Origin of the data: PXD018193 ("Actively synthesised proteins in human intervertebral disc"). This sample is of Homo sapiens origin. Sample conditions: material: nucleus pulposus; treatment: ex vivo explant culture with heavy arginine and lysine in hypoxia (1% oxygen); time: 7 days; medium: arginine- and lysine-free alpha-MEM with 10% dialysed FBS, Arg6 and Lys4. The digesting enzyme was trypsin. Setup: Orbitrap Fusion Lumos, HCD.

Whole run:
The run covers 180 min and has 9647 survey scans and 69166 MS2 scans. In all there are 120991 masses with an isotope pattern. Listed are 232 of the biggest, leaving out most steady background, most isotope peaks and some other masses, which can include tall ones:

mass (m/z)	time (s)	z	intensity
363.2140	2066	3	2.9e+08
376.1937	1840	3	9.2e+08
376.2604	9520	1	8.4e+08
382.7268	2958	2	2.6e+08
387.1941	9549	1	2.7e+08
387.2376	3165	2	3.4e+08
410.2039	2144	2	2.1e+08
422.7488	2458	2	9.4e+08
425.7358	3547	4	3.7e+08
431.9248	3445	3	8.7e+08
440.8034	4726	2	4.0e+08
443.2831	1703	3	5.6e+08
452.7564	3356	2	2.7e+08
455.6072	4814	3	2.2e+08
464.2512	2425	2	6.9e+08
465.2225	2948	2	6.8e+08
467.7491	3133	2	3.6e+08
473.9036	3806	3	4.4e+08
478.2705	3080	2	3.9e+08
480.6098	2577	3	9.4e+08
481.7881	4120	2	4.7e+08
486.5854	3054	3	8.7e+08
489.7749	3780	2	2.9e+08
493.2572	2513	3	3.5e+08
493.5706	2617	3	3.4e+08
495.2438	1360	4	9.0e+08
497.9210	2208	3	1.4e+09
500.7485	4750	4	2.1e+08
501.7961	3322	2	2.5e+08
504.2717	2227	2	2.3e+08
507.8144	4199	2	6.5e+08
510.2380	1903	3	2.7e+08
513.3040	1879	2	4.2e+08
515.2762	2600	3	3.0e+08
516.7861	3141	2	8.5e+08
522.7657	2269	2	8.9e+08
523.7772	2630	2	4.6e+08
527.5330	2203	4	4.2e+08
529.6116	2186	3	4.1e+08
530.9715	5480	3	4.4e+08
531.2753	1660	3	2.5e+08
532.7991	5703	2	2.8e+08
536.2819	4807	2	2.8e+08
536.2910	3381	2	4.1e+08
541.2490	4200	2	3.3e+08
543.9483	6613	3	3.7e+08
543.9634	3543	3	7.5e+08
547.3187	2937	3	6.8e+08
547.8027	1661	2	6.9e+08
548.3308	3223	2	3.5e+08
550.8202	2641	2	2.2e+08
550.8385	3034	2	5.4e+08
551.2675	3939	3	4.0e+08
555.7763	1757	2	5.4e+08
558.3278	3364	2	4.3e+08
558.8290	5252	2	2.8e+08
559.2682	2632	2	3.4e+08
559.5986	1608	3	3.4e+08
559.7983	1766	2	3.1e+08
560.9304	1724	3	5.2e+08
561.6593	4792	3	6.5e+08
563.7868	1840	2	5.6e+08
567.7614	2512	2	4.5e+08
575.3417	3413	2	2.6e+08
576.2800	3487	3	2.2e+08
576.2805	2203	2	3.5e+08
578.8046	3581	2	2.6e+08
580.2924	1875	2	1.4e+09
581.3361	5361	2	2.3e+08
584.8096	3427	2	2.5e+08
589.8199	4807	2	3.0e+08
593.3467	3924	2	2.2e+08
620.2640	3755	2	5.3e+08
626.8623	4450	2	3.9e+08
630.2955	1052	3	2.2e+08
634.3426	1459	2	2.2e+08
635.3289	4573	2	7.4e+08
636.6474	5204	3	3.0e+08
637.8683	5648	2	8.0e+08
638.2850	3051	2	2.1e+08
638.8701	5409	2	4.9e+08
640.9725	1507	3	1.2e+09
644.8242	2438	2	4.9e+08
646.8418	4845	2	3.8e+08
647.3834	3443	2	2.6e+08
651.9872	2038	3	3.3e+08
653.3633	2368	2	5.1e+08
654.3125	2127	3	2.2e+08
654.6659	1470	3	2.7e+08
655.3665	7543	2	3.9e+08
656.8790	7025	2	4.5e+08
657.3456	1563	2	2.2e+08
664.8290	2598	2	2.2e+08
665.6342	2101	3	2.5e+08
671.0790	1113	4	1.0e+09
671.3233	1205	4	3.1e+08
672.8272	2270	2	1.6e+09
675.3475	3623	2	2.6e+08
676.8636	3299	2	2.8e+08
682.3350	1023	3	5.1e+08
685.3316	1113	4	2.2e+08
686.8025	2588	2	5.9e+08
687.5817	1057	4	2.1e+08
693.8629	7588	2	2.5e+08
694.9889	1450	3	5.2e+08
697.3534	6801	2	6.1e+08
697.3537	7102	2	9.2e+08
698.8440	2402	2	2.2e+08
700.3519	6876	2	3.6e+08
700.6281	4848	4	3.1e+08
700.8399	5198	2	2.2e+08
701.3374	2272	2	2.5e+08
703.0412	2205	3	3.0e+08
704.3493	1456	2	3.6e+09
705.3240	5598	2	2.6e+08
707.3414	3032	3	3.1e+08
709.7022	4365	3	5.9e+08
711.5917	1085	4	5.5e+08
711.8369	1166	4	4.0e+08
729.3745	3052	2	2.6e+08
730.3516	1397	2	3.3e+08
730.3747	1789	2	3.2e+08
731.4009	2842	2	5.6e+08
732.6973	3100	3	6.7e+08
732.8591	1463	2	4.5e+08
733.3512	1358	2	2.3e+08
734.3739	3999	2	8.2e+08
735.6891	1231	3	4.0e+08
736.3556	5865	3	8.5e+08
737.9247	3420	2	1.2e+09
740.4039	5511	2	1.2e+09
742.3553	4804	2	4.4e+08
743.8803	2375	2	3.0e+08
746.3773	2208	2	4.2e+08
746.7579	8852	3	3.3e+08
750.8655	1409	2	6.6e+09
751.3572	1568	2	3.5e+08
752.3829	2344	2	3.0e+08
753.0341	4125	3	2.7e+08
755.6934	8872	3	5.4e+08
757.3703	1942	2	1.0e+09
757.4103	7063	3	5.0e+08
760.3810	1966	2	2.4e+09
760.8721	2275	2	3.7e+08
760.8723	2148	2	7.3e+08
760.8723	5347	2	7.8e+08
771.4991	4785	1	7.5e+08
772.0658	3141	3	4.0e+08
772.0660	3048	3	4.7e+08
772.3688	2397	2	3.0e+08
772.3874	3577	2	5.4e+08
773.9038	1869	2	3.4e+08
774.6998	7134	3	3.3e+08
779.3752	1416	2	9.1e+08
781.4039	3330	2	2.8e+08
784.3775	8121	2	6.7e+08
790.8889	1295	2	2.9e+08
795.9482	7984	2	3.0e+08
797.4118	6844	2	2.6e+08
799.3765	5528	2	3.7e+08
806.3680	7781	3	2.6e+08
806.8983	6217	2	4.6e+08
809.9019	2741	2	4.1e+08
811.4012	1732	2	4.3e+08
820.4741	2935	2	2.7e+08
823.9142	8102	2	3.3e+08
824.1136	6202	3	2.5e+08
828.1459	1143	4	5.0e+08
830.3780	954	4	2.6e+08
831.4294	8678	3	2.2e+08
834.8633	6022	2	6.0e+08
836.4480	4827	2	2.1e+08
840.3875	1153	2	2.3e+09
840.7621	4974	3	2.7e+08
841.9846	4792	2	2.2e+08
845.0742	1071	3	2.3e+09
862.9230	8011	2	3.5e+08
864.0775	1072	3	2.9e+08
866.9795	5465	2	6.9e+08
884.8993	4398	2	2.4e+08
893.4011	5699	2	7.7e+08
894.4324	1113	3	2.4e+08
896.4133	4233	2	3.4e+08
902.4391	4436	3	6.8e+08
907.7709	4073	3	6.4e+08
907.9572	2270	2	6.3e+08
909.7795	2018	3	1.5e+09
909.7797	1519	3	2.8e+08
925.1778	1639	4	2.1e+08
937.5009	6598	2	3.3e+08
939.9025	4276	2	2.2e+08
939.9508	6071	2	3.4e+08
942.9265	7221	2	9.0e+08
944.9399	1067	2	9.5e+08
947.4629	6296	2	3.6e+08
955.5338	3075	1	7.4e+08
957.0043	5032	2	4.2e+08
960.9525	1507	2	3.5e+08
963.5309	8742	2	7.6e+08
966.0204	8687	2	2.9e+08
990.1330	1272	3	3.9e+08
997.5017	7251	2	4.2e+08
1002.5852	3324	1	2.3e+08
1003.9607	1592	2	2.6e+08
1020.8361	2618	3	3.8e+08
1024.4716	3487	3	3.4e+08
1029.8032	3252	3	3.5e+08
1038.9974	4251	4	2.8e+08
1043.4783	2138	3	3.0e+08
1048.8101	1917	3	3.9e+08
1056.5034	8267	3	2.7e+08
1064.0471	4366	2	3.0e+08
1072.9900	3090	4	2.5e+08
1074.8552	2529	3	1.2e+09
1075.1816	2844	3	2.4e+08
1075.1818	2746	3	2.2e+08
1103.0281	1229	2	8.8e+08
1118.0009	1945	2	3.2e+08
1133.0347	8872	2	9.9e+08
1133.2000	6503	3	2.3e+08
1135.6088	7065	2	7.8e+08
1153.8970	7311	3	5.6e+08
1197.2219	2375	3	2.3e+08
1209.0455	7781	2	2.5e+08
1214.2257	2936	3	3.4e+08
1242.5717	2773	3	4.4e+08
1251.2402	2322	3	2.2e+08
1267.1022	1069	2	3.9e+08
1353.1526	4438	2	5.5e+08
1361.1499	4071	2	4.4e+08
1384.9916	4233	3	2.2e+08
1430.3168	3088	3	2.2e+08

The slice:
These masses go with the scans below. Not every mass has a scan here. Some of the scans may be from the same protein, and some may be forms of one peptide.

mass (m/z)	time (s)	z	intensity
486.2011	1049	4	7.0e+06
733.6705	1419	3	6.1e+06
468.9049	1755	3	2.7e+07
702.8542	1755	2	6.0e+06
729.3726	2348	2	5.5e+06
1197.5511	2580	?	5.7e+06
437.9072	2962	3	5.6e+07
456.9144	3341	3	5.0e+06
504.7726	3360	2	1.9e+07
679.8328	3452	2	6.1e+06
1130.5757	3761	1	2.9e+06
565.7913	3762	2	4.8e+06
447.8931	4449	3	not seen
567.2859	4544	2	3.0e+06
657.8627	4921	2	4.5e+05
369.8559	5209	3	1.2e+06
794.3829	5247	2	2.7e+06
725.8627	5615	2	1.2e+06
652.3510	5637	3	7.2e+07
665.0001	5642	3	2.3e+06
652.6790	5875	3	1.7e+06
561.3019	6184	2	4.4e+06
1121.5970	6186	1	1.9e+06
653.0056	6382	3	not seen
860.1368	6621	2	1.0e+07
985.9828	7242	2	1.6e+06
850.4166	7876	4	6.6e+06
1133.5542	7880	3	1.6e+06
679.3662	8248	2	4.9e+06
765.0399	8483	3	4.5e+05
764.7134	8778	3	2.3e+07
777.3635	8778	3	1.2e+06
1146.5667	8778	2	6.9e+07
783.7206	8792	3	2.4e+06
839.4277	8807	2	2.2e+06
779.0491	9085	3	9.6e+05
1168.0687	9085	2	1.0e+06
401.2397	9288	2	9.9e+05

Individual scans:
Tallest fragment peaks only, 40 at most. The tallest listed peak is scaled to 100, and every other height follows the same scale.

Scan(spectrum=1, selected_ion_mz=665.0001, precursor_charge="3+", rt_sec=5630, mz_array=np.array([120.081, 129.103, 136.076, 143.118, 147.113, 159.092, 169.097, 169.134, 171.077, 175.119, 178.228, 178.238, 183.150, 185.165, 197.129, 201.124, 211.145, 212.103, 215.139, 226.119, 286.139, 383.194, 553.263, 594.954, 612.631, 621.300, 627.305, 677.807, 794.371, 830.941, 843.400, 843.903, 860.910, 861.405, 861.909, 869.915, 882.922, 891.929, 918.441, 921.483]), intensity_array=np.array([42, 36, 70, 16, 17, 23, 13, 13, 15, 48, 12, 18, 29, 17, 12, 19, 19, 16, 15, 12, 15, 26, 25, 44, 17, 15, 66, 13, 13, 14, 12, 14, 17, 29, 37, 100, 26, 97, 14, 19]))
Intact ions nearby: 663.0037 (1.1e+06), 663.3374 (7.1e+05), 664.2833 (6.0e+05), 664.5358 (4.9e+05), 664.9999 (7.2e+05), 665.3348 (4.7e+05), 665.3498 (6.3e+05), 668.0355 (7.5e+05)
Interpretation: not identified

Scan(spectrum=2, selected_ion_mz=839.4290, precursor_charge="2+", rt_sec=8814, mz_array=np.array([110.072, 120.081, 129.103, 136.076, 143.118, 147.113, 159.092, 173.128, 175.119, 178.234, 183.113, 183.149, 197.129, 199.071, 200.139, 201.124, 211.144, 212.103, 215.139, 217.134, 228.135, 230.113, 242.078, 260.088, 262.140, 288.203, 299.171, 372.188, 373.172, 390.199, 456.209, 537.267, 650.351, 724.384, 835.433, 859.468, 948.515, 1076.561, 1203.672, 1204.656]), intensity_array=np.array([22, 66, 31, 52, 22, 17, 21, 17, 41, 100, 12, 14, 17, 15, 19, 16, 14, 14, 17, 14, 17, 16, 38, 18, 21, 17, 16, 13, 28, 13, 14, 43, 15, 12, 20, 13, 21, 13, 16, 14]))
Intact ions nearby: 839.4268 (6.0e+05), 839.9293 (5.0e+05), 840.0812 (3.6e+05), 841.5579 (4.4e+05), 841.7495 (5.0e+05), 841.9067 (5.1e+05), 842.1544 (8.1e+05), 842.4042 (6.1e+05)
Interpretation: [Carbamyl]-SELTQQLNALFQDK
Probability correct: 90%
From: Apolipoprotein A-IV (APOA4, P06727)
Explained peaks: 120.081 -> imm F, 129.103 -> y1-H2O, 147.113 -> y1, 242.078 -> b2-H2O, 260.088 -> b2, 262.140 -> y2, 299.171 -> internal LNA, 372.188 -> y3-H2O, 373.172 -> b3, 390.199 -> y3, 456.209 -> b4-H2O, 537.267 -> y4, 650.351 -> y5, 835.433 -> y7, 948.515 -> y8

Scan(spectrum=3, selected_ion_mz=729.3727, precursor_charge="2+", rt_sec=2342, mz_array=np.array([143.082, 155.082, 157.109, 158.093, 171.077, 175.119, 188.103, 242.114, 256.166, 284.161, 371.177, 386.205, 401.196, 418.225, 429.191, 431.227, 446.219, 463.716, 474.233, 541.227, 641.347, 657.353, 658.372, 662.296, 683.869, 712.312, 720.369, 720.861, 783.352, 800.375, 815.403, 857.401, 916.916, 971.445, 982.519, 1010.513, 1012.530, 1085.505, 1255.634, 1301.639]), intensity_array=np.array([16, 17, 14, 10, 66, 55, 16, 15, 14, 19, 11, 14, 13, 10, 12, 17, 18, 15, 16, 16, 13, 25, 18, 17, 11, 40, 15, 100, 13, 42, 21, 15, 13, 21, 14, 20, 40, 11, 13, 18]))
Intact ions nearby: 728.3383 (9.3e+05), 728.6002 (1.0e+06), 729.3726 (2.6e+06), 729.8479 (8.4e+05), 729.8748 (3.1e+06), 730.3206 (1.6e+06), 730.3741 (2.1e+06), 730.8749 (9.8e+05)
Interpretation: RSAMPADAPLC[Carbamidomethyl]LR
Probability correct: 90%
From: Fibromodulin (FMOD, Q06828)
Explained peaks: 157.109 -> y1-H2O, 158.093 -> y1-NH3, 175.119 -> y1, 371.177 -> internal PLC[Carbamidomethyl], 418.225 -> a4, 429.191 -> b4-NH3, 446.219 -> b4, 641.347 -> y5-NH3, 658.372 -> y5, 712.312 -> b7-NH3, 720.369 -> precursor-H2O 2+, 720.861 -> precursor-NH3 2+, 783.352 -> b8-NH3, 800.375 -> b8, 982.519 -> a10, 1010.513 -> b10, 1012.530 -> y9, 1301.639 -> y12

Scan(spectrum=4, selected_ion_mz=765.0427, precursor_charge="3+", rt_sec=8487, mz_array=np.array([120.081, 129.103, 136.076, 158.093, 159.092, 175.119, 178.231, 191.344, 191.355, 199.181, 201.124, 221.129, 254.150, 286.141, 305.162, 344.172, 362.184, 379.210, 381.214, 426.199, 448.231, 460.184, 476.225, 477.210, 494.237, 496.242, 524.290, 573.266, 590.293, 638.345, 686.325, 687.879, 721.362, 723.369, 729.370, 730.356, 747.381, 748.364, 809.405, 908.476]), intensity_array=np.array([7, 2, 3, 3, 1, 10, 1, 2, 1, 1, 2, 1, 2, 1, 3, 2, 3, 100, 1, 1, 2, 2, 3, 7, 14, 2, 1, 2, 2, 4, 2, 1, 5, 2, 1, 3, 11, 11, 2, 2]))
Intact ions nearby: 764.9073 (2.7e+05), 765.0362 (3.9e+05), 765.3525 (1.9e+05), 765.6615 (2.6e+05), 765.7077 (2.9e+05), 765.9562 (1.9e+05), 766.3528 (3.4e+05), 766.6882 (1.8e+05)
Interpretation: INEFSISSFC[Carbamidomethyl]TVVDVVN[Deamidated]FSK
Probability correct: 55%
From: Fibromodulin (FMOD, Q06828), if the peptide is right
Explained peaks: 120.081 -> imm F, 129.103 -> y1-H2O, 381.214 -> y3, 496.242 -> y4, 573.266 -> b5-H2O, 809.405 -> y7, 908.476 -> y8

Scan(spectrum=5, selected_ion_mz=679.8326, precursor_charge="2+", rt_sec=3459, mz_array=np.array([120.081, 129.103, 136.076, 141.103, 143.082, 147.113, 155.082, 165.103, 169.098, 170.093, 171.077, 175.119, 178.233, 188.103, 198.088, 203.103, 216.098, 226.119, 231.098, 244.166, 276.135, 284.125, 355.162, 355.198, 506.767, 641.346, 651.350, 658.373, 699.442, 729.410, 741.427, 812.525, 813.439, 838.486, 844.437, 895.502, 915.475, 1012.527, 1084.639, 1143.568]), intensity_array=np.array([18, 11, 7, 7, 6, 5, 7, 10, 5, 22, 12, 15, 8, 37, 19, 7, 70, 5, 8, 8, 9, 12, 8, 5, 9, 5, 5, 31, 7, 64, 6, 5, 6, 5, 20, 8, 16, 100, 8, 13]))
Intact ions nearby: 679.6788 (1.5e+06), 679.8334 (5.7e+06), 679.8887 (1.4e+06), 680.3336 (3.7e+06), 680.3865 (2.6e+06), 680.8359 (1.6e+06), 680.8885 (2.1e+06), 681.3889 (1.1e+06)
Against scan 3, the neutral mass is about 99.08 Da lighter. The peaks in common include scan 3's y1, y5 and y9.
Interpretation: [Carbamidomethyl]-SAMPADAPLC[Carbamidomethyl]LR
Probability correct: 65%
From: Fibromodulin (FMOD, Q06828), if the peptide is right
Explained peaks: 141.103 -> internal PA-CO, 169.098 -> internal PA, 175.119 -> y1, 188.103 -> a2, 198.088 -> b2-H2O, 216.098 -> b2, 284.125 -> internal PAD, 355.162 -> internal PADA, 506.767 -> y9 2+, 641.346 -> y5-NH3, 658.373 -> y5, 729.410 -> y6, 844.437 -> y7, 915.475 -> y8, 1012.527 -> y9, 1143.568 -> y10

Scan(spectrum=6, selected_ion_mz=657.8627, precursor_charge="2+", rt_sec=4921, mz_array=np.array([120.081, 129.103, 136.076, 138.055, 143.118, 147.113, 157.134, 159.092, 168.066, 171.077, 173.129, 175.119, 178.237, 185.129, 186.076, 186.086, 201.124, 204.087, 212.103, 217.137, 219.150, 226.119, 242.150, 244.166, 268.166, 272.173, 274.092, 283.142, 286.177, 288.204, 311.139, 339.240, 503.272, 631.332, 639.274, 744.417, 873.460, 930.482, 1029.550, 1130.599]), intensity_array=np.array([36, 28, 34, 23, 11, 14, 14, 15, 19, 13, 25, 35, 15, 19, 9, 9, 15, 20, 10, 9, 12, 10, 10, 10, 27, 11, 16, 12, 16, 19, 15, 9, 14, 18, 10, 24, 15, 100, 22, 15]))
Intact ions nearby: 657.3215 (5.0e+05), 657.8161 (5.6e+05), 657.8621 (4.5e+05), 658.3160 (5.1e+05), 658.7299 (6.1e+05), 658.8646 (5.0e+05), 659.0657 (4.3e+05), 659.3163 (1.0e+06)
Interpretation: LATVGELQAAWR
Probability correct: 99%
From: Versican core protein (VCAN, P13611)
Explained peaks: 157.134 -> a2, 159.092 -> imm W, 173.129 -> internal TV-CO, 175.119 -> y1, 185.129 -> b2, 201.124 -> internal TV, 242.150 -> internal LQ, 268.166 -> b3-H2O, 286.177 -> b3, 503.272 -> y4, 631.332 -> y5, 744.417 -> y6, 873.460 -> y7, 930.482 -> y8, 1029.550 -> y9, 1130.599 -> y10

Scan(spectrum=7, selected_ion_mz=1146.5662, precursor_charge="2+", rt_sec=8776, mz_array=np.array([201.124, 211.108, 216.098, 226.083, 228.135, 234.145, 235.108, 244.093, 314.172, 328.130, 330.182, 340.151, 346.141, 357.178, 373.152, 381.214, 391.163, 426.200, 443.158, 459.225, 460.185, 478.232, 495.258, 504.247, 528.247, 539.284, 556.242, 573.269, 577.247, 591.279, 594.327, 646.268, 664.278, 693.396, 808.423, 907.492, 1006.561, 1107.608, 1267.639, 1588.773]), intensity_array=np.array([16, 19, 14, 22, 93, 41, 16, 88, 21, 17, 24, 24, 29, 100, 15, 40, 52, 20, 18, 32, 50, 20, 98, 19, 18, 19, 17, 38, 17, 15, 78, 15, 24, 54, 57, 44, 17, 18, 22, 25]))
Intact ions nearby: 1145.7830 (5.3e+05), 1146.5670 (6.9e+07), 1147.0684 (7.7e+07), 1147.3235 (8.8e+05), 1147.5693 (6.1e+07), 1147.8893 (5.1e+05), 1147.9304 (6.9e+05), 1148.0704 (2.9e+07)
Interpretation: INEFSISSFC[Carbamidomethyl]TVVDVVNFSK
Probability correct: 99%
From: Fibromodulin (FMOD, Q06828)
Explained peaks: 201.124 -> internal SI, 211.108 -> b2-NH3, 216.098 -> internal NE-CO, 226.083 -> internal NE-H2O, 228.135 -> b2, 234.145 -> y2, 235.108 -> internal FS, 244.093 -> internal NE, 314.172 -> internal VVD, 340.151 -> b3-NH3, 357.178 -> b3, 373.152 -> internal NEF-H2O, 381.214 -> y3, 391.163 -> internal NEF, 478.232 -> y4-NH3, 495.258 -> y4, 504.247 -> b4, 573.269 -> b5-H2O, 591.279 -> b5, 594.327 -> y5, 693.396 -> y6, 808.423 -> y7, 907.492 -> y8, 1006.561 -> y9, 1107.608 -> y10, 1267.639 -> y11, 1588.773 -> y14

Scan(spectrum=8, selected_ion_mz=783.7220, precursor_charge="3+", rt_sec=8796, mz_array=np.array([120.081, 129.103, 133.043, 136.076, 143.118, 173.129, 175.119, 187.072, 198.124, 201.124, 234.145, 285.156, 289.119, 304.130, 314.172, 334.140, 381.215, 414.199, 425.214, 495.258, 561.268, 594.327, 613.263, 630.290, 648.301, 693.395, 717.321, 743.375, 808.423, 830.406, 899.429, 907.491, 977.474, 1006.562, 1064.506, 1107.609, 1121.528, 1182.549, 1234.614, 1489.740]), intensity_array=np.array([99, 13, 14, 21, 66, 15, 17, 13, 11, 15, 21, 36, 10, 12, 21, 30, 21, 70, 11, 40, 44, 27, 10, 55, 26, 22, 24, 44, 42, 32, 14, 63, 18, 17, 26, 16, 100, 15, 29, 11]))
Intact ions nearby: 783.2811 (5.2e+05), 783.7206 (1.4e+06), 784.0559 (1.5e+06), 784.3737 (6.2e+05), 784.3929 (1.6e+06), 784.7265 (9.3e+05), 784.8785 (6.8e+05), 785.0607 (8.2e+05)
Compared with scan 7, the neutral mass is about 57.03 Da heavier. The peaks in common include that scan's y3, y4, y5, y6, y7, y8, y9 and y10. Moved by the same mass: that scan's b2 to 285.156, b3 to 414.199, b4 to 561.268, b5 to 648.301.
Interpretation: [Carbamidomethyl]-INEFSISSFC[Carbamidomethyl]TVVDVVNFSK
Probability correct: 75%
From: Fibromodulin (FMOD, Q06828), if the peptide is right
Explained peaks: 120.081 -> imm F, 129.103 -> y1-H2O, 133.043 -> imm C(cam), 143.118 -> a1, 173.129 -> internal SI-CO, 201.124 -> internal SI, 234.145 -> y2, 285.156 -> b2, 314.172 -> internal VVD, 381.215 -> y3, 414.199 -> b3, 495.258 -> y4, 561.268 -> b4, 594.327 -> y5, 630.290 -> b5-H2O, 648.301 -> b5, 693.395 -> y6, 743.375 -> b6-H2O, 808.423 -> y7, 830.406 -> b7-H2O, 907.491 -> y8, 1006.562 -> y9, 1064.506 -> b9-H2O, 1107.609 -> y10

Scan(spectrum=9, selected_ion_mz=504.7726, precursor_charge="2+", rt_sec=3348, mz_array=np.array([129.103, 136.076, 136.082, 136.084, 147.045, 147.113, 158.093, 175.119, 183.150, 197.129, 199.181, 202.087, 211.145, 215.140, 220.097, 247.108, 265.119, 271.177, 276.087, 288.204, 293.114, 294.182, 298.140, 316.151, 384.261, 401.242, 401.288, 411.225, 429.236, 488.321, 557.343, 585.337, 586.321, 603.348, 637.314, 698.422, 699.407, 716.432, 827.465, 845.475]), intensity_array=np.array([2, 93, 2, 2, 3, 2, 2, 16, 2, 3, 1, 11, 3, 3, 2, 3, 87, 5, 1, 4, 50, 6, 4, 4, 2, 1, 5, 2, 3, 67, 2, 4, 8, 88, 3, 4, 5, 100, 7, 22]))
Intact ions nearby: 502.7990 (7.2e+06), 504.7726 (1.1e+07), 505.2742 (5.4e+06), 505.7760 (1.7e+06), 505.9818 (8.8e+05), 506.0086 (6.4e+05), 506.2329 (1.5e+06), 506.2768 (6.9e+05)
Interpretation: YEIN[Deamidated]SLIR
Probability correct: 99%
From: Versican core protein (VCAN, P13611)
Explained peaks: 136.076 -> imm Y, 158.093 -> y1-NH3, 175.119 -> y1, 265.119 -> a2, 271.177 -> y2-NH3, 288.204 -> y2, 293.114 -> b2, 298.140 -> internal IN[Deamidated]S-H2O, 316.151 -> internal IN[Deamidated]S, 384.261 -> y3-NH3, 401.288 -> y3, 429.236 -> internal IN[Deamidated]SL, 488.321 -> y4, 585.337 -> y5-H2O, 586.321 -> y5-NH3, 603.348 -> y5, 698.422 -> y6-H2O, 699.407 -> y6-NH3, 716.432 -> y6, 827.465 -> y7-H2O, 845.475 -> y7

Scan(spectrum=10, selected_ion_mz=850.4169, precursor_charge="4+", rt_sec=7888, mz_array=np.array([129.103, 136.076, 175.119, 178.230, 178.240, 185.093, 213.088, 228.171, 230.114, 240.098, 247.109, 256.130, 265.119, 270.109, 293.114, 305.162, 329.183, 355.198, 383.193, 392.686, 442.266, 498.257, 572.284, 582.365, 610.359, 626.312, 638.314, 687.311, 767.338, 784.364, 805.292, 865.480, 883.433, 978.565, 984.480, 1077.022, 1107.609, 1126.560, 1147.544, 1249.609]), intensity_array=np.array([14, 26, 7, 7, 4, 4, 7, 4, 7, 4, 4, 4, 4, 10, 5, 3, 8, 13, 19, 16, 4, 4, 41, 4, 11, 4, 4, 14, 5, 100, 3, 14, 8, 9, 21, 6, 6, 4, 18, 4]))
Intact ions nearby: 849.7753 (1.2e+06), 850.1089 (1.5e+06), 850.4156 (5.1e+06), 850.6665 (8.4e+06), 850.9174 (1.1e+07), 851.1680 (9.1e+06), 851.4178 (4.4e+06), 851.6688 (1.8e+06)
Interpretation: KVPDGLPSALEQLYM[Oxidation]EHNNVYTVPDSYFR
Probability correct: 90%
From: Fibromodulin (FMOD, Q06828)
Explained peaks: 136.076 -> imm Y, 175.119 -> y1, 185.093 -> internal PS, 213.088 -> internal PD, 228.171 -> b2, 247.109 -> internal YT-H2O, 256.130 -> internal PSA, 265.119 -> internal YT, 270.109 -> internal PDG, 305.162 -> y2-NH3, 355.198 -> internal GLPS, 383.193 -> internal PDGL, 392.686 -> y6 2+, 498.257 -> internal PSALE, 572.284 -> y4, 582.365 -> a6, 610.359 -> b6, 626.312 -> internal PSALEQ, 687.311 -> y5, 767.338 -> y6-NH3, 784.364 -> y6, 865.480 -> b9, 883.433 -> y7, 978.565 -> b10, 984.480 -> y8, 1077.022 -> b19 2+, 1107.609 -> b11, 1126.560 -> b20 2+, 1147.544 -> y9, 1249.609 -> b22-H2O 2+

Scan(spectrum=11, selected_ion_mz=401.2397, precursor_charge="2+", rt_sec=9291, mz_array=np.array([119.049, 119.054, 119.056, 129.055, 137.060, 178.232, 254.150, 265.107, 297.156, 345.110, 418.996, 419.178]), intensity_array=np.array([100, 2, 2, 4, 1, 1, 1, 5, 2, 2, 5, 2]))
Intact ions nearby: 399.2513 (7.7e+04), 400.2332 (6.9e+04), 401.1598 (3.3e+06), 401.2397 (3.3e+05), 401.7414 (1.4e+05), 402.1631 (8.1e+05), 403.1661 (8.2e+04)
Interpretation: [Carbamyl]-LASLIEI
Probability correct: 35%
From: Fibromodulin (FMOD, Q06828) (or a close relative), if the peptide is right
Explained peaks: 297.156 -> b3-H2O

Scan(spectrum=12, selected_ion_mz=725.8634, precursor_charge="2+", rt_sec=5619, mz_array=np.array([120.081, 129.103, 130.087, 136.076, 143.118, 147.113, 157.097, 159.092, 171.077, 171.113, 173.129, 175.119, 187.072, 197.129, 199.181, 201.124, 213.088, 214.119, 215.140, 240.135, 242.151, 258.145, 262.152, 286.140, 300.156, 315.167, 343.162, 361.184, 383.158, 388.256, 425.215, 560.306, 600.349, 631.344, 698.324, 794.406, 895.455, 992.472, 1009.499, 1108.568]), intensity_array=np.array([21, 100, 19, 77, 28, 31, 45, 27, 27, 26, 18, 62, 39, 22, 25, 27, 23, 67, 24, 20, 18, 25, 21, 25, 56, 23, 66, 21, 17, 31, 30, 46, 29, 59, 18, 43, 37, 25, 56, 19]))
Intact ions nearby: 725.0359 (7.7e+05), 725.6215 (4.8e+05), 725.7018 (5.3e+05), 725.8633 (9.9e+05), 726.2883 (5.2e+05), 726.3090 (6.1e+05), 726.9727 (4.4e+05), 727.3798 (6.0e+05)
Interpretation: [Carbamyl]-LGEVNTYAGDLQK
Probability correct: 85%
From: Apolipoprotein A-IV (APOA4, P06727)
Explained peaks: 129.103 -> a1, 130.087 -> y1-NH3, 136.076 -> imm Y, 147.113 -> y1, 157.097 -> b1, 187.072 -> internal GE, 214.119 -> b2, 242.151 -> internal LQ, 258.145 -> y2-NH3, 286.140 -> internal GEV, 315.167 -> a3, 343.162 -> b3, 388.256 -> y3, 560.306 -> y5, 631.344 -> y6, 794.406 -> y7, 895.455 -> y8, 992.472 -> y9-NH3, 1009.499 -> y9, 1108.568 -> y10

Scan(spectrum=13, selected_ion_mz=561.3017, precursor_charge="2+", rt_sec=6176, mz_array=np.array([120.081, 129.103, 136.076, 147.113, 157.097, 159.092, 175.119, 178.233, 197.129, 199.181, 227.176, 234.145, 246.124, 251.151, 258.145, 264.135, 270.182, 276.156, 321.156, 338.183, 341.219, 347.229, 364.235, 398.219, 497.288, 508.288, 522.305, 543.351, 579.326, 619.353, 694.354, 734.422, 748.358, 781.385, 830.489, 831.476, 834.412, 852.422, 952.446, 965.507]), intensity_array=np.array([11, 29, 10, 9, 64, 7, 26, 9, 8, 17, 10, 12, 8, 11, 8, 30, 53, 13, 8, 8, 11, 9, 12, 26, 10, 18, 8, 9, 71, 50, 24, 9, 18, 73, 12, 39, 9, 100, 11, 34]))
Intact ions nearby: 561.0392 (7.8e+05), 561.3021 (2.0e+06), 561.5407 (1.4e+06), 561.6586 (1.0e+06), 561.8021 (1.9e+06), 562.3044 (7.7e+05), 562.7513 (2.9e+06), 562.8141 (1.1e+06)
Interpretation: [Carbamyl]-LLASDAGLYR
Probability correct: 85%
From: Versican core protein (VCAN, P13611)
Explained peaks: 129.103 -> a1, 136.076 -> imm Y, 157.097 -> b1, 175.119 -> y1, 270.182 -> b2, 321.156 -> y2-NH3, 338.183 -> y2, 341.219 -> b3, 508.288 -> y4, 579.326 -> y5, 694.354 -> y6, 781.385 -> y7, 834.412 -> y8-H2O, 852.422 -> y8, 965.507 -> y9

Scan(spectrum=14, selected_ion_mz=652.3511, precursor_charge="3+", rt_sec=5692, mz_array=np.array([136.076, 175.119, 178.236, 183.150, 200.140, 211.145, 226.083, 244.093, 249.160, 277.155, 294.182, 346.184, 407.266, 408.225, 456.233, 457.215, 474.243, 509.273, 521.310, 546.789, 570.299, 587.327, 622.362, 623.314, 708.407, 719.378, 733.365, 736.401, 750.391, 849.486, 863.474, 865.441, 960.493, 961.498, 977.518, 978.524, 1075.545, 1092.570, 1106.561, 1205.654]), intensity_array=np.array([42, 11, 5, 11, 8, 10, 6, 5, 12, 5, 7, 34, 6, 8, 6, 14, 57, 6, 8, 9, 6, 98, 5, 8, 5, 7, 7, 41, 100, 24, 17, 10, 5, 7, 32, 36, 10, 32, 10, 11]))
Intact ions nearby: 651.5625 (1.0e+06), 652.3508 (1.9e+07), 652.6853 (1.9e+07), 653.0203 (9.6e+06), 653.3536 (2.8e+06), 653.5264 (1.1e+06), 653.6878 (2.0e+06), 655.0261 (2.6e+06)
Interpretation: IPPVNTNLENLYLQGNR
Probability correct: 98%
From: Fibromodulin (FMOD, Q06828)
Explained peaks: 136.076 -> imm Y, 175.119 -> y1, 183.150 -> a2, 211.145 -> b2, 226.083 -> internal EN-H2O, 244.093 -> internal EN, 249.160 -> internal LY-CO, 277.155 -> internal LY, 294.182 -> internal PPV, 346.184 -> y3, 407.266 -> b4, 408.225 -> internal PPVN, 456.233 -> y4-H2O, 457.215 -> y4-NH3, 474.243 -> y4, 509.273 -> internal PPVNT, 521.310 -> b5, 570.299 -> y5-NH3, 587.327 -> y5, 622.362 -> b6, 623.314 -> internal PPVNTN, 708.407 -> a7, 719.378 -> b7-NH3, 733.365 -> y6-NH3, 736.401 -> b7, 750.391 -> y6, 849.486 -> b8, 863.474 -> y7, 960.493 -> y8-NH3, 961.498 -> b9-NH3, 977.518 -> y8, 978.524 -> b9, 1075.545 -> b10-NH3, 1092.570 -> b10, 1106.561 -> y9, 1205.654 -> b11

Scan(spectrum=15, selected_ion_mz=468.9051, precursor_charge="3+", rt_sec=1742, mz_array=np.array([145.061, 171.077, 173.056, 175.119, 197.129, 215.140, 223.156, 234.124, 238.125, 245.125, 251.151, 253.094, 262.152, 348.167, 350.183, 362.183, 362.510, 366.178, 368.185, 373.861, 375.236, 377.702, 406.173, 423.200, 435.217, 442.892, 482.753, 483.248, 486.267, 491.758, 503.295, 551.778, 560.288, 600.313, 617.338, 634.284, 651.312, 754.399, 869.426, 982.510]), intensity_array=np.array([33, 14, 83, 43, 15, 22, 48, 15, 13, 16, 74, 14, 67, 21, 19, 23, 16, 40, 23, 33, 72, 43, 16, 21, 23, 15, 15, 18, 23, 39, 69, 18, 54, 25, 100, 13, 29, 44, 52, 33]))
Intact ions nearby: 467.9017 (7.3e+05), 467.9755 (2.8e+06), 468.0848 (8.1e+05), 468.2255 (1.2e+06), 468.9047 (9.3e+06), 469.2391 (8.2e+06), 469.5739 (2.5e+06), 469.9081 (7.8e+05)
Interpretation: [Carbamyl]-ELHLDHNQISR
Probability correct: 90%
From: Fibromodulin (FMOD, Q06828)
Explained peaks: 145.061 -> a1, 173.056 -> b1, 175.119 -> y1, 223.156 -> internal LH-CO, 245.125 -> y2-NH3, 251.151 -> internal LH, 253.094 -> internal DH, 262.152 -> y2, 366.178 -> internal HLD, 373.861 -> y9 3+, 375.236 -> y3, 377.702 -> y6 2+, 423.200 -> b3, 435.217 -> y7 2+, 482.753 -> y8-H2O 2+, 483.248 -> y8-NH3 2+, 486.267 -> y4-NH3, 491.758 -> y8 2+, 503.295 -> y4, 551.778 -> y9-NH3 2+, 560.288 -> y9 2+, 600.313 -> y5-NH3, 617.338 -> y5, 651.312 -> b5, 754.399 -> y6, 869.426 -> y7, 982.510 -> y8

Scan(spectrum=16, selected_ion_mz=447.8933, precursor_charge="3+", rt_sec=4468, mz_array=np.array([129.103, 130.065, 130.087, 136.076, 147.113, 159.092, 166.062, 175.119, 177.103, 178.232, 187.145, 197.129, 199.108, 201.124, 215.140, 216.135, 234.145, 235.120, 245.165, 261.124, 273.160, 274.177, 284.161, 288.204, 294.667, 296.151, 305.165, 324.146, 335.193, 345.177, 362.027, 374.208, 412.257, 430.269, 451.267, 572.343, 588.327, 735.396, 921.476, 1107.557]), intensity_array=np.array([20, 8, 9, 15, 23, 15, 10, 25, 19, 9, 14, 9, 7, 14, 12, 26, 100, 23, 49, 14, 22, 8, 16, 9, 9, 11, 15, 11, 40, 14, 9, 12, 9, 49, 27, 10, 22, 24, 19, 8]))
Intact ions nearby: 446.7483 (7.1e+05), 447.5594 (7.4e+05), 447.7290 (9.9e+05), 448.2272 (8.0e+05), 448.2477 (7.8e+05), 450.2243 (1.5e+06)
Interpretation: PHWWFHYLR
Probability correct: 99%
From: Fibromodulin (FMOD, Q06828)
Explained peaks: 136.076 -> imm Y, 159.092 -> imm W, 175.119 -> y1, 235.120 -> b2, 288.204 -> y2, 294.667 -> y4 2+, 451.267 -> y3, 588.327 -> y4, 735.396 -> y5, 921.476 -> y6, 1107.557 -> y7

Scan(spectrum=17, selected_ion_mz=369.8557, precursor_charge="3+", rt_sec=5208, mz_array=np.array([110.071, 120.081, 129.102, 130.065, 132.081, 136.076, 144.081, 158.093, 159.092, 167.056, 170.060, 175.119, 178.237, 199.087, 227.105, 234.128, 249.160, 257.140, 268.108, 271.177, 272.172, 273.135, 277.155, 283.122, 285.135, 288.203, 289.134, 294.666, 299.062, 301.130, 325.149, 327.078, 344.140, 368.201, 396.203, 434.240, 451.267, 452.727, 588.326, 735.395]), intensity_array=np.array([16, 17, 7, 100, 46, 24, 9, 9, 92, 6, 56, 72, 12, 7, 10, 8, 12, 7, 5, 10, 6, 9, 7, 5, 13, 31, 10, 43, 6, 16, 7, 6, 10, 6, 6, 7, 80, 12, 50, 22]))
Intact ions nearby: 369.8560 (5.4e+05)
Relative to scan 16, this peptide measures about 234.11 Da lighter. Recurring here: that scan's y1, y2, y3, y4, y4 2+ and y5.
Interpretation: WWFHYLR
Probability correct: 99%
From: Fibromodulin (FMOD, Q06828)
Explained peaks: 110.071 -> imm H, 120.081 -> imm F, 136.076 -> imm Y, 158.093 -> y1-NH3, 159.092 -> imm W, 175.119 -> y1, 249.160 -> internal YL-CO, 257.140 -> internal FH-CO, 271.177 -> y2-NH3, 273.135 -> internal HY-CO, 277.155 -> internal YL, 285.135 -> internal FH, 288.203 -> y2, 294.666 -> y4 2+, 301.130 -> internal HY, 368.201 -> y5 2+, 434.240 -> y3-NH3, 451.267 -> y3, 452.727 -> y6-NH3 2+, 588.326 -> y4, 735.395 -> y5

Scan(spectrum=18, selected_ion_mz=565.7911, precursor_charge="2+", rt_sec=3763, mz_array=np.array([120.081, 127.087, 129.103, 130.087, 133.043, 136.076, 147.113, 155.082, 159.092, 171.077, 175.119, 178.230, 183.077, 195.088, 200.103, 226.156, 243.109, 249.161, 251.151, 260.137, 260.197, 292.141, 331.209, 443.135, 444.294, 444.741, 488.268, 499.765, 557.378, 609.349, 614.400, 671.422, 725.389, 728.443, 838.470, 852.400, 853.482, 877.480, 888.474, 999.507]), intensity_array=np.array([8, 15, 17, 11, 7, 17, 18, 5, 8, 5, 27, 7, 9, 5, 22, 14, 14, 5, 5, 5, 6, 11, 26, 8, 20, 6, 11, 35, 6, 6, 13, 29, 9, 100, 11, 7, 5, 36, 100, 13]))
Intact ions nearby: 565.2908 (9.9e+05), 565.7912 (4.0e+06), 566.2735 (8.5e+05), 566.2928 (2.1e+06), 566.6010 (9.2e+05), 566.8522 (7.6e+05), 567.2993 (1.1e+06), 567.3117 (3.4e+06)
Interpretation: [Carbamyl]-AQC[Carbamidomethyl]GGGLLGVR
Probability correct: 85%
From: Versican core protein (VCAN, P13611)
Explained peaks: 133.043 -> imm C(cam), 175.119 -> y1, 243.109 -> b2, 331.209 -> y3, 443.135 -> b4-NH3, 444.294 -> y4, 444.741 -> y9 2+, 557.378 -> y5, 614.400 -> y6, 671.422 -> y7, 728.443 -> y8, 888.474 -> y9, 999.507 -> y10-NH3

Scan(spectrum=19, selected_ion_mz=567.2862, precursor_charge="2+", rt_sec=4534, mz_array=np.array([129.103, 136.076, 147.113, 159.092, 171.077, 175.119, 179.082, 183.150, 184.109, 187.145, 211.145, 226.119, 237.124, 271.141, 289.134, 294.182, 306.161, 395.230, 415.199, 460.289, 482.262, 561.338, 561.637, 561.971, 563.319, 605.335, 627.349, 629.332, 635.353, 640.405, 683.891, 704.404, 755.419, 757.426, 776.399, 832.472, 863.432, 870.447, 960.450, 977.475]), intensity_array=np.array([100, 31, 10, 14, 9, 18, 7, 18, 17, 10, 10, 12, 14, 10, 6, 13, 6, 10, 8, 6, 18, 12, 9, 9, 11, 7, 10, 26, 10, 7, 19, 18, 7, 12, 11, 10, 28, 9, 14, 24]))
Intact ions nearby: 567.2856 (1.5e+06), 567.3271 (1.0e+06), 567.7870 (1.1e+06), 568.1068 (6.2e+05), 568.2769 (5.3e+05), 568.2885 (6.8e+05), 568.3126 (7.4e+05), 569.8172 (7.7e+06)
Interpretation: [Carbamidomethyl]-VNSFFSTFK
Probability correct: 85%
From: Apolipoprotein A-IV (APOA4, P06727)
Explained peaks: 129.103 -> a1, 147.113 -> y1, 271.141 -> b2, 294.182 -> y2, 306.161 -> y5-H2O 2+, 395.230 -> y3, 482.262 -> y4, 629.332 -> y5, 776.399 -> y6, 863.432 -> y7, 960.450 -> y8-NH3, 977.475 -> y8

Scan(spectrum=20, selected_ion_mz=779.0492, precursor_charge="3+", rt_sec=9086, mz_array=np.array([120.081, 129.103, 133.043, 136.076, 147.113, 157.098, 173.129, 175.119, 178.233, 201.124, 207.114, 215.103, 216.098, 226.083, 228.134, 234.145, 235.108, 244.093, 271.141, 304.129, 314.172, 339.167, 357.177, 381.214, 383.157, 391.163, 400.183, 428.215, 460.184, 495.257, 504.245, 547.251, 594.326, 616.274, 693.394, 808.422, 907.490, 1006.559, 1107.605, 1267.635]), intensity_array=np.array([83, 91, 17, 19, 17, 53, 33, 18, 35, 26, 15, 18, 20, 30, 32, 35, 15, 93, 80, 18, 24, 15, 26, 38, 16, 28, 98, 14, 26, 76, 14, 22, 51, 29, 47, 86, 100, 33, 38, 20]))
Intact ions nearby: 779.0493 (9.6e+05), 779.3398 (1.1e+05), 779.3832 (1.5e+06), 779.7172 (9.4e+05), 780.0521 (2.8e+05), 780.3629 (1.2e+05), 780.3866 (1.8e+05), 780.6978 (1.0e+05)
Relative to scan 7, the neutral mass is about 43.01 Da heavier. Shared peaks include scan 7's y4, y5, y6, y7, y8, y9, y10 and y11. Shifted by that mass: that scan's b2 to 271.141, b3 to 400.183, b4 to 547.251.
Interpretation: [Carbamyl]-INEFSISSFC[Carbamidomethyl]TVVDVVNFSK
Probability correct: 85%
From: Fibromodulin (FMOD, Q06828)
Explained peaks: 120.081 -> imm F, 129.103 -> a1, 133.043 -> imm C(cam), 147.113 -> y1, 157.098 -> b1, 173.129 -> internal SI-CO, 201.124 -> internal SI, 207.114 -> internal FS-CO, 215.103 -> internal VD, 216.098 -> internal NE-CO, 226.083 -> internal NE-H2O, 234.145 -> y2, 235.108 -> internal FS, 244.093 -> internal NE, 271.141 -> b2, 314.172 -> internal VVD, 381.214 -> y3, 383.157 -> b3-NH3, 391.163 -> internal NEF, 400.183 -> b3, 428.215 -> internal DVVN, 495.257 -> y4, 547.251 -> b4, 594.326 -> y5, 616.274 -> b5-H2O, 693.394 -> y6, 808.422 -> y7, 907.490 -> y8, 1006.559 -> y9, 1107.605 -> y10, 1267.635 -> y11

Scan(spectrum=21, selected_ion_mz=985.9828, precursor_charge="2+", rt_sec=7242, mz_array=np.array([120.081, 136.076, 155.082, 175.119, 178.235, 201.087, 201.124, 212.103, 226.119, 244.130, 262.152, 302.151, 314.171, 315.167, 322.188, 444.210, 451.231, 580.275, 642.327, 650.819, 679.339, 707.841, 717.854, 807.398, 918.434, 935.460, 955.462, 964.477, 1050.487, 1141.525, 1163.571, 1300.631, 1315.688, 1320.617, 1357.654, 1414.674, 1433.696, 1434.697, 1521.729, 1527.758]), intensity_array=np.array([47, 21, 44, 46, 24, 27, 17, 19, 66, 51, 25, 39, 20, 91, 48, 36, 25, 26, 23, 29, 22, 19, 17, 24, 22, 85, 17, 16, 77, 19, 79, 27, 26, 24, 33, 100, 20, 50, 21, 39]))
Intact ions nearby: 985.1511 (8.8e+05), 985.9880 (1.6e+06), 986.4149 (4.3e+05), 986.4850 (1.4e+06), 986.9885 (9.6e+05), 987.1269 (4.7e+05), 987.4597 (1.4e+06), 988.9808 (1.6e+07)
Interpretation: [Carbamyl]-SLAELGGHLDQQVEEFR
Probability correct: 90%
From: Apolipoprotein A-IV (APOA4, P06727)
Explained peaks: 120.081 -> imm F, 175.119 -> y1, 201.087 -> internal AE, 226.119 -> b2-H2O, 244.130 -> b2, 314.171 -> internal LAE, 315.167 -> b3, 322.188 -> y2, 444.210 -> b4, 451.231 -> y3, 580.275 -> y4, 650.819 -> y10 2+, 679.339 -> y5, 707.841 -> y12 2+, 807.398 -> y6, 918.434 -> y7-NH3, 935.460 -> y7, 1050.487 -> y8, 1163.571 -> y9, 1300.631 -> y10, 1357.654 -> y11, 1414.674 -> y12, 1527.758 -> y13

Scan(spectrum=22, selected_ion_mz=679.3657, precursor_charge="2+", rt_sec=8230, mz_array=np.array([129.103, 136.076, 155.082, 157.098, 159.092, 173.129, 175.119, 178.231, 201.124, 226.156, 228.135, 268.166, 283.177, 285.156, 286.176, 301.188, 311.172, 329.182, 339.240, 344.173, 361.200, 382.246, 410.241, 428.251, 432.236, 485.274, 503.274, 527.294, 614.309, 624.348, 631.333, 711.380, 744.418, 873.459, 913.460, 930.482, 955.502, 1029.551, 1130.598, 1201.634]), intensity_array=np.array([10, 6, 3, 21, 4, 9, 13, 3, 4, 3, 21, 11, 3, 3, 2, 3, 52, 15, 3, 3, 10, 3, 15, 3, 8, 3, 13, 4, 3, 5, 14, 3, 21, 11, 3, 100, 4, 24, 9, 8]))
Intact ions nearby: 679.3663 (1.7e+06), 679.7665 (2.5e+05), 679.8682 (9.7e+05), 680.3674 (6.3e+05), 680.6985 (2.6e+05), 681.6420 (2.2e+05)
Against scan 6, the neutral mass is about 43.01 Da heavier. Recurring here: scan 6's y1, y4, y5, y6, y7, y8, y9 and y10. Shifted by that mass: that scan's b2 to 228.135, b3 to 329.182.
Interpretation: [Carbamyl]-LATVGELQAAWR
Probability correct: 90%
From: Versican core protein (VCAN, P13611)
Explained peaks: 129.103 -> a1, 157.098 -> b1, 159.092 -> imm W, 173.129 -> internal TV-CO, 175.119 -> y1, 201.124 -> internal TV, 228.135 -> b2, 301.188 -> a3, 311.172 -> b3-H2O, 329.182 -> b3, 344.173 -> y2-NH3, 361.200 -> y2, 410.241 -> b4-H2O, 428.251 -> b4, 432.236 -> y3, 485.274 -> b5, 503.274 -> y4, 631.333 -> y5, 744.418 -> y6, 873.459 -> y7, 913.460 -> y8-NH3, 930.482 -> y8, 1029.551 -> y9, 1130.598 -> y10, 1201.634 -> y11

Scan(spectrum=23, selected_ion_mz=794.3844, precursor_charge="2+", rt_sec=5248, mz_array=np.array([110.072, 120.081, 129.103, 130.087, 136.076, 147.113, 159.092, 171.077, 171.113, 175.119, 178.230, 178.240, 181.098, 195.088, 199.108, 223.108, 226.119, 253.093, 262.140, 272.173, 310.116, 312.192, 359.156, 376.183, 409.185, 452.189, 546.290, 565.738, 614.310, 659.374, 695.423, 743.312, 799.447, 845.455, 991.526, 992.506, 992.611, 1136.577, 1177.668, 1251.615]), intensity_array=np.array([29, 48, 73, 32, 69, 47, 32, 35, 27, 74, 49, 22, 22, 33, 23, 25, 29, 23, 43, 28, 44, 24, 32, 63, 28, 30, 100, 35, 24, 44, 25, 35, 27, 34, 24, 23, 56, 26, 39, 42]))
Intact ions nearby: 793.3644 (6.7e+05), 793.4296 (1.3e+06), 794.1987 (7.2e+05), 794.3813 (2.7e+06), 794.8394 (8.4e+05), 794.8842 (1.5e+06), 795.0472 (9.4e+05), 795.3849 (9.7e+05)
Interpretation: [Carbamyl]-VGHDYQWIGLNDK
Probability correct: 75%
From: Versican core protein (VCAN, P13611), if the peptide is right
Explained peaks: 110.072 -> imm H, 129.103 -> y1-H2O, 130.087 -> y1-NH3, 136.076 -> imm Y, 147.113 -> y1, 159.092 -> imm W, 171.113 -> internal IG, 195.088 -> internal GH, 253.093 -> internal HD, 262.140 -> y2, 310.116 -> internal GHD, 359.156 -> y3-NH3, 376.183 -> y3, 452.189 -> b4, 546.290 -> y5, 659.374 -> y6, 743.312 -> b6, 845.455 -> y7, 1136.577 -> y9

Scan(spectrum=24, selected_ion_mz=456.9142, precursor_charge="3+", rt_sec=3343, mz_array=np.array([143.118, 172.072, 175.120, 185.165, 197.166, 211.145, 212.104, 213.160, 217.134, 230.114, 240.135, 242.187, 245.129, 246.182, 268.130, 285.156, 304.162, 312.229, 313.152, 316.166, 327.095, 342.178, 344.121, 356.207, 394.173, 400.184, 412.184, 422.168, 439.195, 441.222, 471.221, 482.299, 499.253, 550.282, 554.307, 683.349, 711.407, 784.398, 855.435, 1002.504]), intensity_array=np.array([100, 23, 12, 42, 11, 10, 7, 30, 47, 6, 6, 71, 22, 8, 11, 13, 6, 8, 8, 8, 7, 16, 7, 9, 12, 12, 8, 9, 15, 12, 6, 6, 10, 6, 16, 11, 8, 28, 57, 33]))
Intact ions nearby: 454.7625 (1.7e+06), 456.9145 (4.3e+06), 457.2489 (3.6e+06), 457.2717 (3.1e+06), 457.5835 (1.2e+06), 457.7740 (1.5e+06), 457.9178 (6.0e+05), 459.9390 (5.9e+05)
Interpretation: [Carbamidomethyl]-LVPFATELHER
Probability correct: 70%
From: Apolipoprotein A-IV (APOA4, P06727), if the peptide is right
Explained peaks: 143.118 -> a1, 175.120 -> y1, 217.134 -> internal PF-CO, 242.187 -> a2, 245.129 -> internal PF, 304.162 -> y2, 316.166 -> internal PFA, 342.178 -> y5 2+, 441.222 -> y3, 550.282 -> y9 2+, 554.307 -> y4, 683.349 -> y5, 784.398 -> y6, 855.435 -> y7, 1002.504 -> y8

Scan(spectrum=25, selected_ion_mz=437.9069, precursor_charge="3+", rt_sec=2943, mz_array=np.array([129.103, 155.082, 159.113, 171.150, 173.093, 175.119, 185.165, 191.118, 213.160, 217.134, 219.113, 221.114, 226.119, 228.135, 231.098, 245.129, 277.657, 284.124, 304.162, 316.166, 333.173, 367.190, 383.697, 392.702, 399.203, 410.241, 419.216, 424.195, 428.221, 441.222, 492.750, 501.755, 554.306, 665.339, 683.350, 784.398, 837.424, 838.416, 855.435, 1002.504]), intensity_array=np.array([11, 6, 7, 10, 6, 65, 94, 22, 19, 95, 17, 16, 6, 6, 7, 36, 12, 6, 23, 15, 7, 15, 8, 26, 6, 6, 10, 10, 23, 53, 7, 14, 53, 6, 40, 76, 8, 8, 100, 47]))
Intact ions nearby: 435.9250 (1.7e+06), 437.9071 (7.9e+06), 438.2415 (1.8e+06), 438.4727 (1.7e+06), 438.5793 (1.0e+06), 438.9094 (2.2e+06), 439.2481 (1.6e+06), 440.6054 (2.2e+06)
Interpretation: LVPFATELHER
Probability correct: 99%
From: Apolipoprotein A-IV (APOA4, P06727)
Explained peaks: 155.082 -> internal AT-H2O, 173.093 -> internal AT, 175.119 -> y1, 185.165 -> a2, 191.118 -> internal FA-CO, 213.160 -> b2, 217.134 -> internal PF-CO, 219.113 -> internal FA, 221.114 -> y3 2+, 231.098 -> internal TE, 245.129 -> internal PF, 277.657 -> y4 2+, 304.162 -> y2, 316.166 -> internal PFA, 333.173 -> y5-H2O 2+, 367.190 -> y9 3+, 383.697 -> y6-H2O 2+, 392.702 -> y6 2+, 419.216 -> y7-H2O 2+, 424.195 -> y3-NH3, 428.221 -> y7 2+, 441.222 -> y3, 492.750 -> y8-H2O 2+, 501.755 -> y8 2+, 554.306 -> y4, 665.339 -> y5-H2O, 683.350 -> y5, 784.398 -> y6, 837.424 -> y7-H2O, 838.416 -> y7-NH3, 855.435 -> y7, 1002.504 -> y8

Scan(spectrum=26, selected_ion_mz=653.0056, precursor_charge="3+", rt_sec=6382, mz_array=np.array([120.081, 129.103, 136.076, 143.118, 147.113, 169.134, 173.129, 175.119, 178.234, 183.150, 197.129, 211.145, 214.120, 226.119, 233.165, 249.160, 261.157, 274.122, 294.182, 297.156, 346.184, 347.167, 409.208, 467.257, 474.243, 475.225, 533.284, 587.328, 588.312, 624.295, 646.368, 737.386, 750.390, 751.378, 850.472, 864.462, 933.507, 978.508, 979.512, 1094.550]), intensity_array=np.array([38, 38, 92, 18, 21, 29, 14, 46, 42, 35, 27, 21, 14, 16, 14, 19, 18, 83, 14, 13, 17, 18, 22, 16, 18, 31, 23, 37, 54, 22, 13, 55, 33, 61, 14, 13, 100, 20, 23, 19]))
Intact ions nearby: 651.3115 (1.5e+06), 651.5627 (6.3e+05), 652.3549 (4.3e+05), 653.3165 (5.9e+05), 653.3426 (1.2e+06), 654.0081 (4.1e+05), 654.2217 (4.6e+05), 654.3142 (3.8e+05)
Interpretation: IPPVNTN[Deamidated]LENLYLQGN[Deamidated]R
Probability correct: 45%
Other candidates: IPPVN[Deamidated]TNLENLYLQGN[Deamidated]R (confidence 20%); IPPVNTN[Deamidated]LENLYLQ[Deamidated]GNR (confidence 20%); IPPVN[Deamidated]TNLENLYLQ[Deamidated]GNR (confidence 10%)
From: Fibromodulin (FMOD, Q06828)
Explained peaks (top candidate): 136.076 -> imm Y, 175.119 -> y1, 183.150 -> a2, 211.145 -> b2, 294.182 -> internal PPV, 347.167 -> y3, 475.225 -> y4, 588.312 -> y5, 737.386 -> b7, 751.378 -> y6, 850.472 -> b8, 864.462 -> y7, 978.508 -> y8, 979.512 -> b9

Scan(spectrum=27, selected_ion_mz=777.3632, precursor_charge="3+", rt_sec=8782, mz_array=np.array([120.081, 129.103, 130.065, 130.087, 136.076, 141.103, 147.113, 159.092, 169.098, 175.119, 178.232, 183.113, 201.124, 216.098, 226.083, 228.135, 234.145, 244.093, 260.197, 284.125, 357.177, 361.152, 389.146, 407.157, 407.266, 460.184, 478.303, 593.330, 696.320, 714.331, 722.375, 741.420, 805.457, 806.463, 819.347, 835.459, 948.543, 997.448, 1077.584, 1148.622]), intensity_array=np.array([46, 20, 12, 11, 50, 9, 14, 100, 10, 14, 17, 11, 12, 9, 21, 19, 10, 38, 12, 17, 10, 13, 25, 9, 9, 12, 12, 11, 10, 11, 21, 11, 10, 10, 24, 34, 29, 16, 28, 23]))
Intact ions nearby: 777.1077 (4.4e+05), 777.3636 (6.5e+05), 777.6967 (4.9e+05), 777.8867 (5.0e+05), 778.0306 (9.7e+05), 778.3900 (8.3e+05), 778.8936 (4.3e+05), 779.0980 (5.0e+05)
Interpretation: INEFSISSFC[Carbamidomethyl]TVVDVVNFSK with a calcium ion in place of two protons (+37.947 Da); the site is not settled
Probability correct: 40%
From: Fibromodulin (FMOD, Q06828), if the peptide is right
Explained peaks: 120.081 -> imm F, 129.103 -> y1-H2O, 130.087 -> y1-NH3, 147.113 -> y1, 228.135 -> b2, 234.145 -> y2, 357.177 -> b3

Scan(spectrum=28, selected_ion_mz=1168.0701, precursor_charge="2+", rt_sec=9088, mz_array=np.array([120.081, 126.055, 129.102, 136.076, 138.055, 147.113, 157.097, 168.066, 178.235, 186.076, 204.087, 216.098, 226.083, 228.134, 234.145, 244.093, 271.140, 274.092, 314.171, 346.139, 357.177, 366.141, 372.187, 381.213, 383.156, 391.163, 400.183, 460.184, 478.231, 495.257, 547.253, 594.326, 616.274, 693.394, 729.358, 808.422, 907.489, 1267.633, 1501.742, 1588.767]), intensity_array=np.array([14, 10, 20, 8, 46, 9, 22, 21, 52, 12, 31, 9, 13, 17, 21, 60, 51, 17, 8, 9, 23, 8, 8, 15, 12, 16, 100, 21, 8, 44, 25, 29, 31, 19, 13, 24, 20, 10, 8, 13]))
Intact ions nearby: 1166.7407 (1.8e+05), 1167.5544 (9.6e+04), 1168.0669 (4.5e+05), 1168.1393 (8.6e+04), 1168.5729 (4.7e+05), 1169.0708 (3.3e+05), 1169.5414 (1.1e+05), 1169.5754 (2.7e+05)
Same neutral mass as scan 20, in a different charge state and at about the same time. Shared peaks include that scan's y2, y3, y4, y5, y6, y7, y8 and y11.
Interpretation: [Carbamyl]-INEFSISSFC[Carbamidomethyl]TVVDVVNFSK
Probability correct: 85%
From: Fibromodulin (FMOD, Q06828)
Explained peaks: 120.081 -> imm F, 129.102 -> a1, 147.113 -> y1, 157.097 -> b1, 216.098 -> internal NE-CO, 226.083 -> internal NE-H2O, 234.145 -> y2, 244.093 -> internal NE, 271.140 -> b2, 314.171 -> internal VVD, 372.187 -> a3, 381.213 -> y3, 383.156 -> b3-NH3, 391.163 -> internal NEF, 400.183 -> b3, 478.231 -> y4-NH3, 495.257 -> y4, 547.253 -> b4, 594.326 -> y5, 616.274 -> b5-H2O, 693.394 -> y6, 729.358 -> b6-H2O, 808.422 -> y7, 907.489 -> y8, 1267.633 -> y11, 1501.742 -> y13, 1588.767 -> y14

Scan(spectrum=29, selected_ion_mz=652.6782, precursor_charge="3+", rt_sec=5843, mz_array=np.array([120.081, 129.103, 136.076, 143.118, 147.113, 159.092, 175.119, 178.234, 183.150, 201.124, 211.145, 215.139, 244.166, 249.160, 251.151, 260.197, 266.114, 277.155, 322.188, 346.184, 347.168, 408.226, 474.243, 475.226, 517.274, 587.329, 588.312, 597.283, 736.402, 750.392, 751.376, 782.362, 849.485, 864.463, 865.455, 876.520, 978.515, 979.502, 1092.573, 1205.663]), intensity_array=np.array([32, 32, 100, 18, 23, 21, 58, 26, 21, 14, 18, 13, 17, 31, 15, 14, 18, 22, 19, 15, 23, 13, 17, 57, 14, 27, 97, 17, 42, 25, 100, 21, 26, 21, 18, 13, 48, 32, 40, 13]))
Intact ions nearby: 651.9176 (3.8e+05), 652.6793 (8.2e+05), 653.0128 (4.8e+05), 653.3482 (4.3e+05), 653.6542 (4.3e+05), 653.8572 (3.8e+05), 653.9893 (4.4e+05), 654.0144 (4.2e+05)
Against scan 14, this peptide measures about 0.98 Da heavier. Shared peaks include scan 14's b2, b7, b8, b10, b11 and y1. Moved by the same mass: scan 14's y3 to 347.168, y4 to 475.226, y5 to 588.312, y6 to 751.376, y7 to 864.463.
Interpretation: IPPVNTNLENLYLQGN[Deamidated]R
Probability correct: 80%
Other candidates: IPPVNTNLENLYLQ[Deamidated]GNR (confidence 20%)
From: Fibromodulin (FMOD, Q06828)
Explained peaks (top candidate): 136.076 -> imm Y, 175.119 -> y1, 183.150 -> a2, 211.145 -> b2, 249.160 -> internal LY-CO, 277.155 -> internal LY, 347.168 -> y3, 408.226 -> internal PPVN, 475.226 -> y4, 588.312 -> y5, 736.402 -> b7, 751.376 -> y6, 849.485 -> b8, 864.463 -> y7, 978.515 -> precursor 2+, 1092.573 -> b10, 1205.663 -> b11

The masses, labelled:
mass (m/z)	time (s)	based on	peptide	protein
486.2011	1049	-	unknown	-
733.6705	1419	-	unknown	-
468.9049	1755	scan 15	[Carbamyl]-ELHLDHNQISR	FMOD
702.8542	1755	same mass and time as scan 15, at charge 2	[Carbamyl]-ELHLDHNQISR	FMOD
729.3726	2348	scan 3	RSAMPADAPLC[Carbamidomethyl]LR	FMOD
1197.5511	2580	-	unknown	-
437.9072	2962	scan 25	LVPFATELHER	APOA4
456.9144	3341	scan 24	[Carbamidomethyl]-LVPFATELHER (uncertain)	APOA4, if the peptide is right
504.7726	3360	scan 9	YEIN[Deamidated]SLIR	VCAN
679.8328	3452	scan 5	[Carbamidomethyl]-SAMPADAPLC[Carbamidomethyl]LR (uncertain)	FMOD, if the peptide is right
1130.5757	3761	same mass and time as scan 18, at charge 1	[Carbamyl]-AQC[Carbamidomethyl]GGGLLGVR	VCAN
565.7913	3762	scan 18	[Carbamyl]-AQC[Carbamidomethyl]GGGLLGVR	VCAN
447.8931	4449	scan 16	PHWWFHYLR	FMOD
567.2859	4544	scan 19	[Carbamidomethyl]-VNSFFSTFK	APOA4
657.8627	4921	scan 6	LATVGELQAAWR	VCAN
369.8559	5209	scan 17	WWFHYLR	FMOD
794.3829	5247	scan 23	[Carbamyl]-VGHDYQWIGLNDK (uncertain)	VCAN, if the peptide is right
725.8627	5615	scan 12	[Carbamyl]-LGEVNTYAGDLQK	APOA4
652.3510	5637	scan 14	IPPVNTNLENLYLQGNR	FMOD
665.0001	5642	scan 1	unknown	-
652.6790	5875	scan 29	IPPVNTNLENLYLQGN[Deamidated]R (site uncertain)	FMOD
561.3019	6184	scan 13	[Carbamyl]-LLASDAGLYR	VCAN
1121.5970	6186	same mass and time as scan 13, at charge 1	[Carbamyl]-LLASDAGLYR	VCAN
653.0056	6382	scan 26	IPPVNTN[Deamidated]LENLYLQGN[Deamidated]R (site uncertain)	FMOD
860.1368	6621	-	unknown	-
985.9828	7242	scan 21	[Carbamyl]-SLAELGGHLDQQVEEFR	APOA4
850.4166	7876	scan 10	KVPDGLPSALEQLYM[Oxidation]EHNNVYTVPDSYFR	FMOD
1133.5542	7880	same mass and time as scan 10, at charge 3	KVPDGLPSALEQLYM[Oxidation]EHNNVYTVPDSYFR	FMOD
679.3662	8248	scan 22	[Carbamyl]-LATVGELQAAWR	VCAN
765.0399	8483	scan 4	INEFSISSFC[Carbamidomethyl]TVVDVVN[Deamidated]FSK (uncertain)	FMOD, if the peptide is right
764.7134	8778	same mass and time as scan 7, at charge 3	INEFSISSFC[Carbamidomethyl]TVVDVVNFSK	FMOD
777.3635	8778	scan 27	INEFSISSFC[Carbamidomethyl]TVVDVVNFSK with a calcium ion in place of two protons (+37.947 Da); the site is not settled (only a guess)	FMOD, if the peptide is right
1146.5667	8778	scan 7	INEFSISSFC[Carbamidomethyl]TVVDVVNFSK	FMOD
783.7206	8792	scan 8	[Carbamidomethyl]-INEFSISSFC[Carbamidomethyl]TVVDVVNFSK (uncertain)	FMOD, if the peptide is right
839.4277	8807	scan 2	[Carbamyl]-SELTQQLNALFQDK	APOA4
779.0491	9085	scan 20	[Carbamyl]-INEFSISSFC[Carbamidomethyl]TVVDVVNFSK	FMOD
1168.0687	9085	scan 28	[Carbamyl]-INEFSISSFC[Carbamidomethyl]TVVDVVNFSK	FMOD
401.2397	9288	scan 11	[Carbamyl]-LASLIEI (only a guess)	FMOD (or a close relative), if the peptide is right

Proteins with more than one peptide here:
- Scans 2, 12, 19, 21 and 25: 5 peptides of Apolipoprotein A-IV (APOA4, P06727). These scans cover residues 52-78, 80-90, 288-304 and 351-359 of its 396 residues. Scan 24 may belong here too.
- Scans 3, 7, 10, 14, 15, 16, 17, 20, 26, 28 and 29: 7 peptides of Fibromodulin (FMOD, Q06828). These scans cover residues 24-32, 180-190, 237-265, 308-344 and 357-369 of its 376 residues. Scans 4, 5, 8, 11 and 27 may belong here too.
- Scans 6, 9, 13, 18 and 22: 4 peptides of Versican core protein (VCAN, P13611). These scans cover residues 120-129, 277-288, 313-323 and 3315-3322 of its 3396 residues. Scan 23 may belong here too.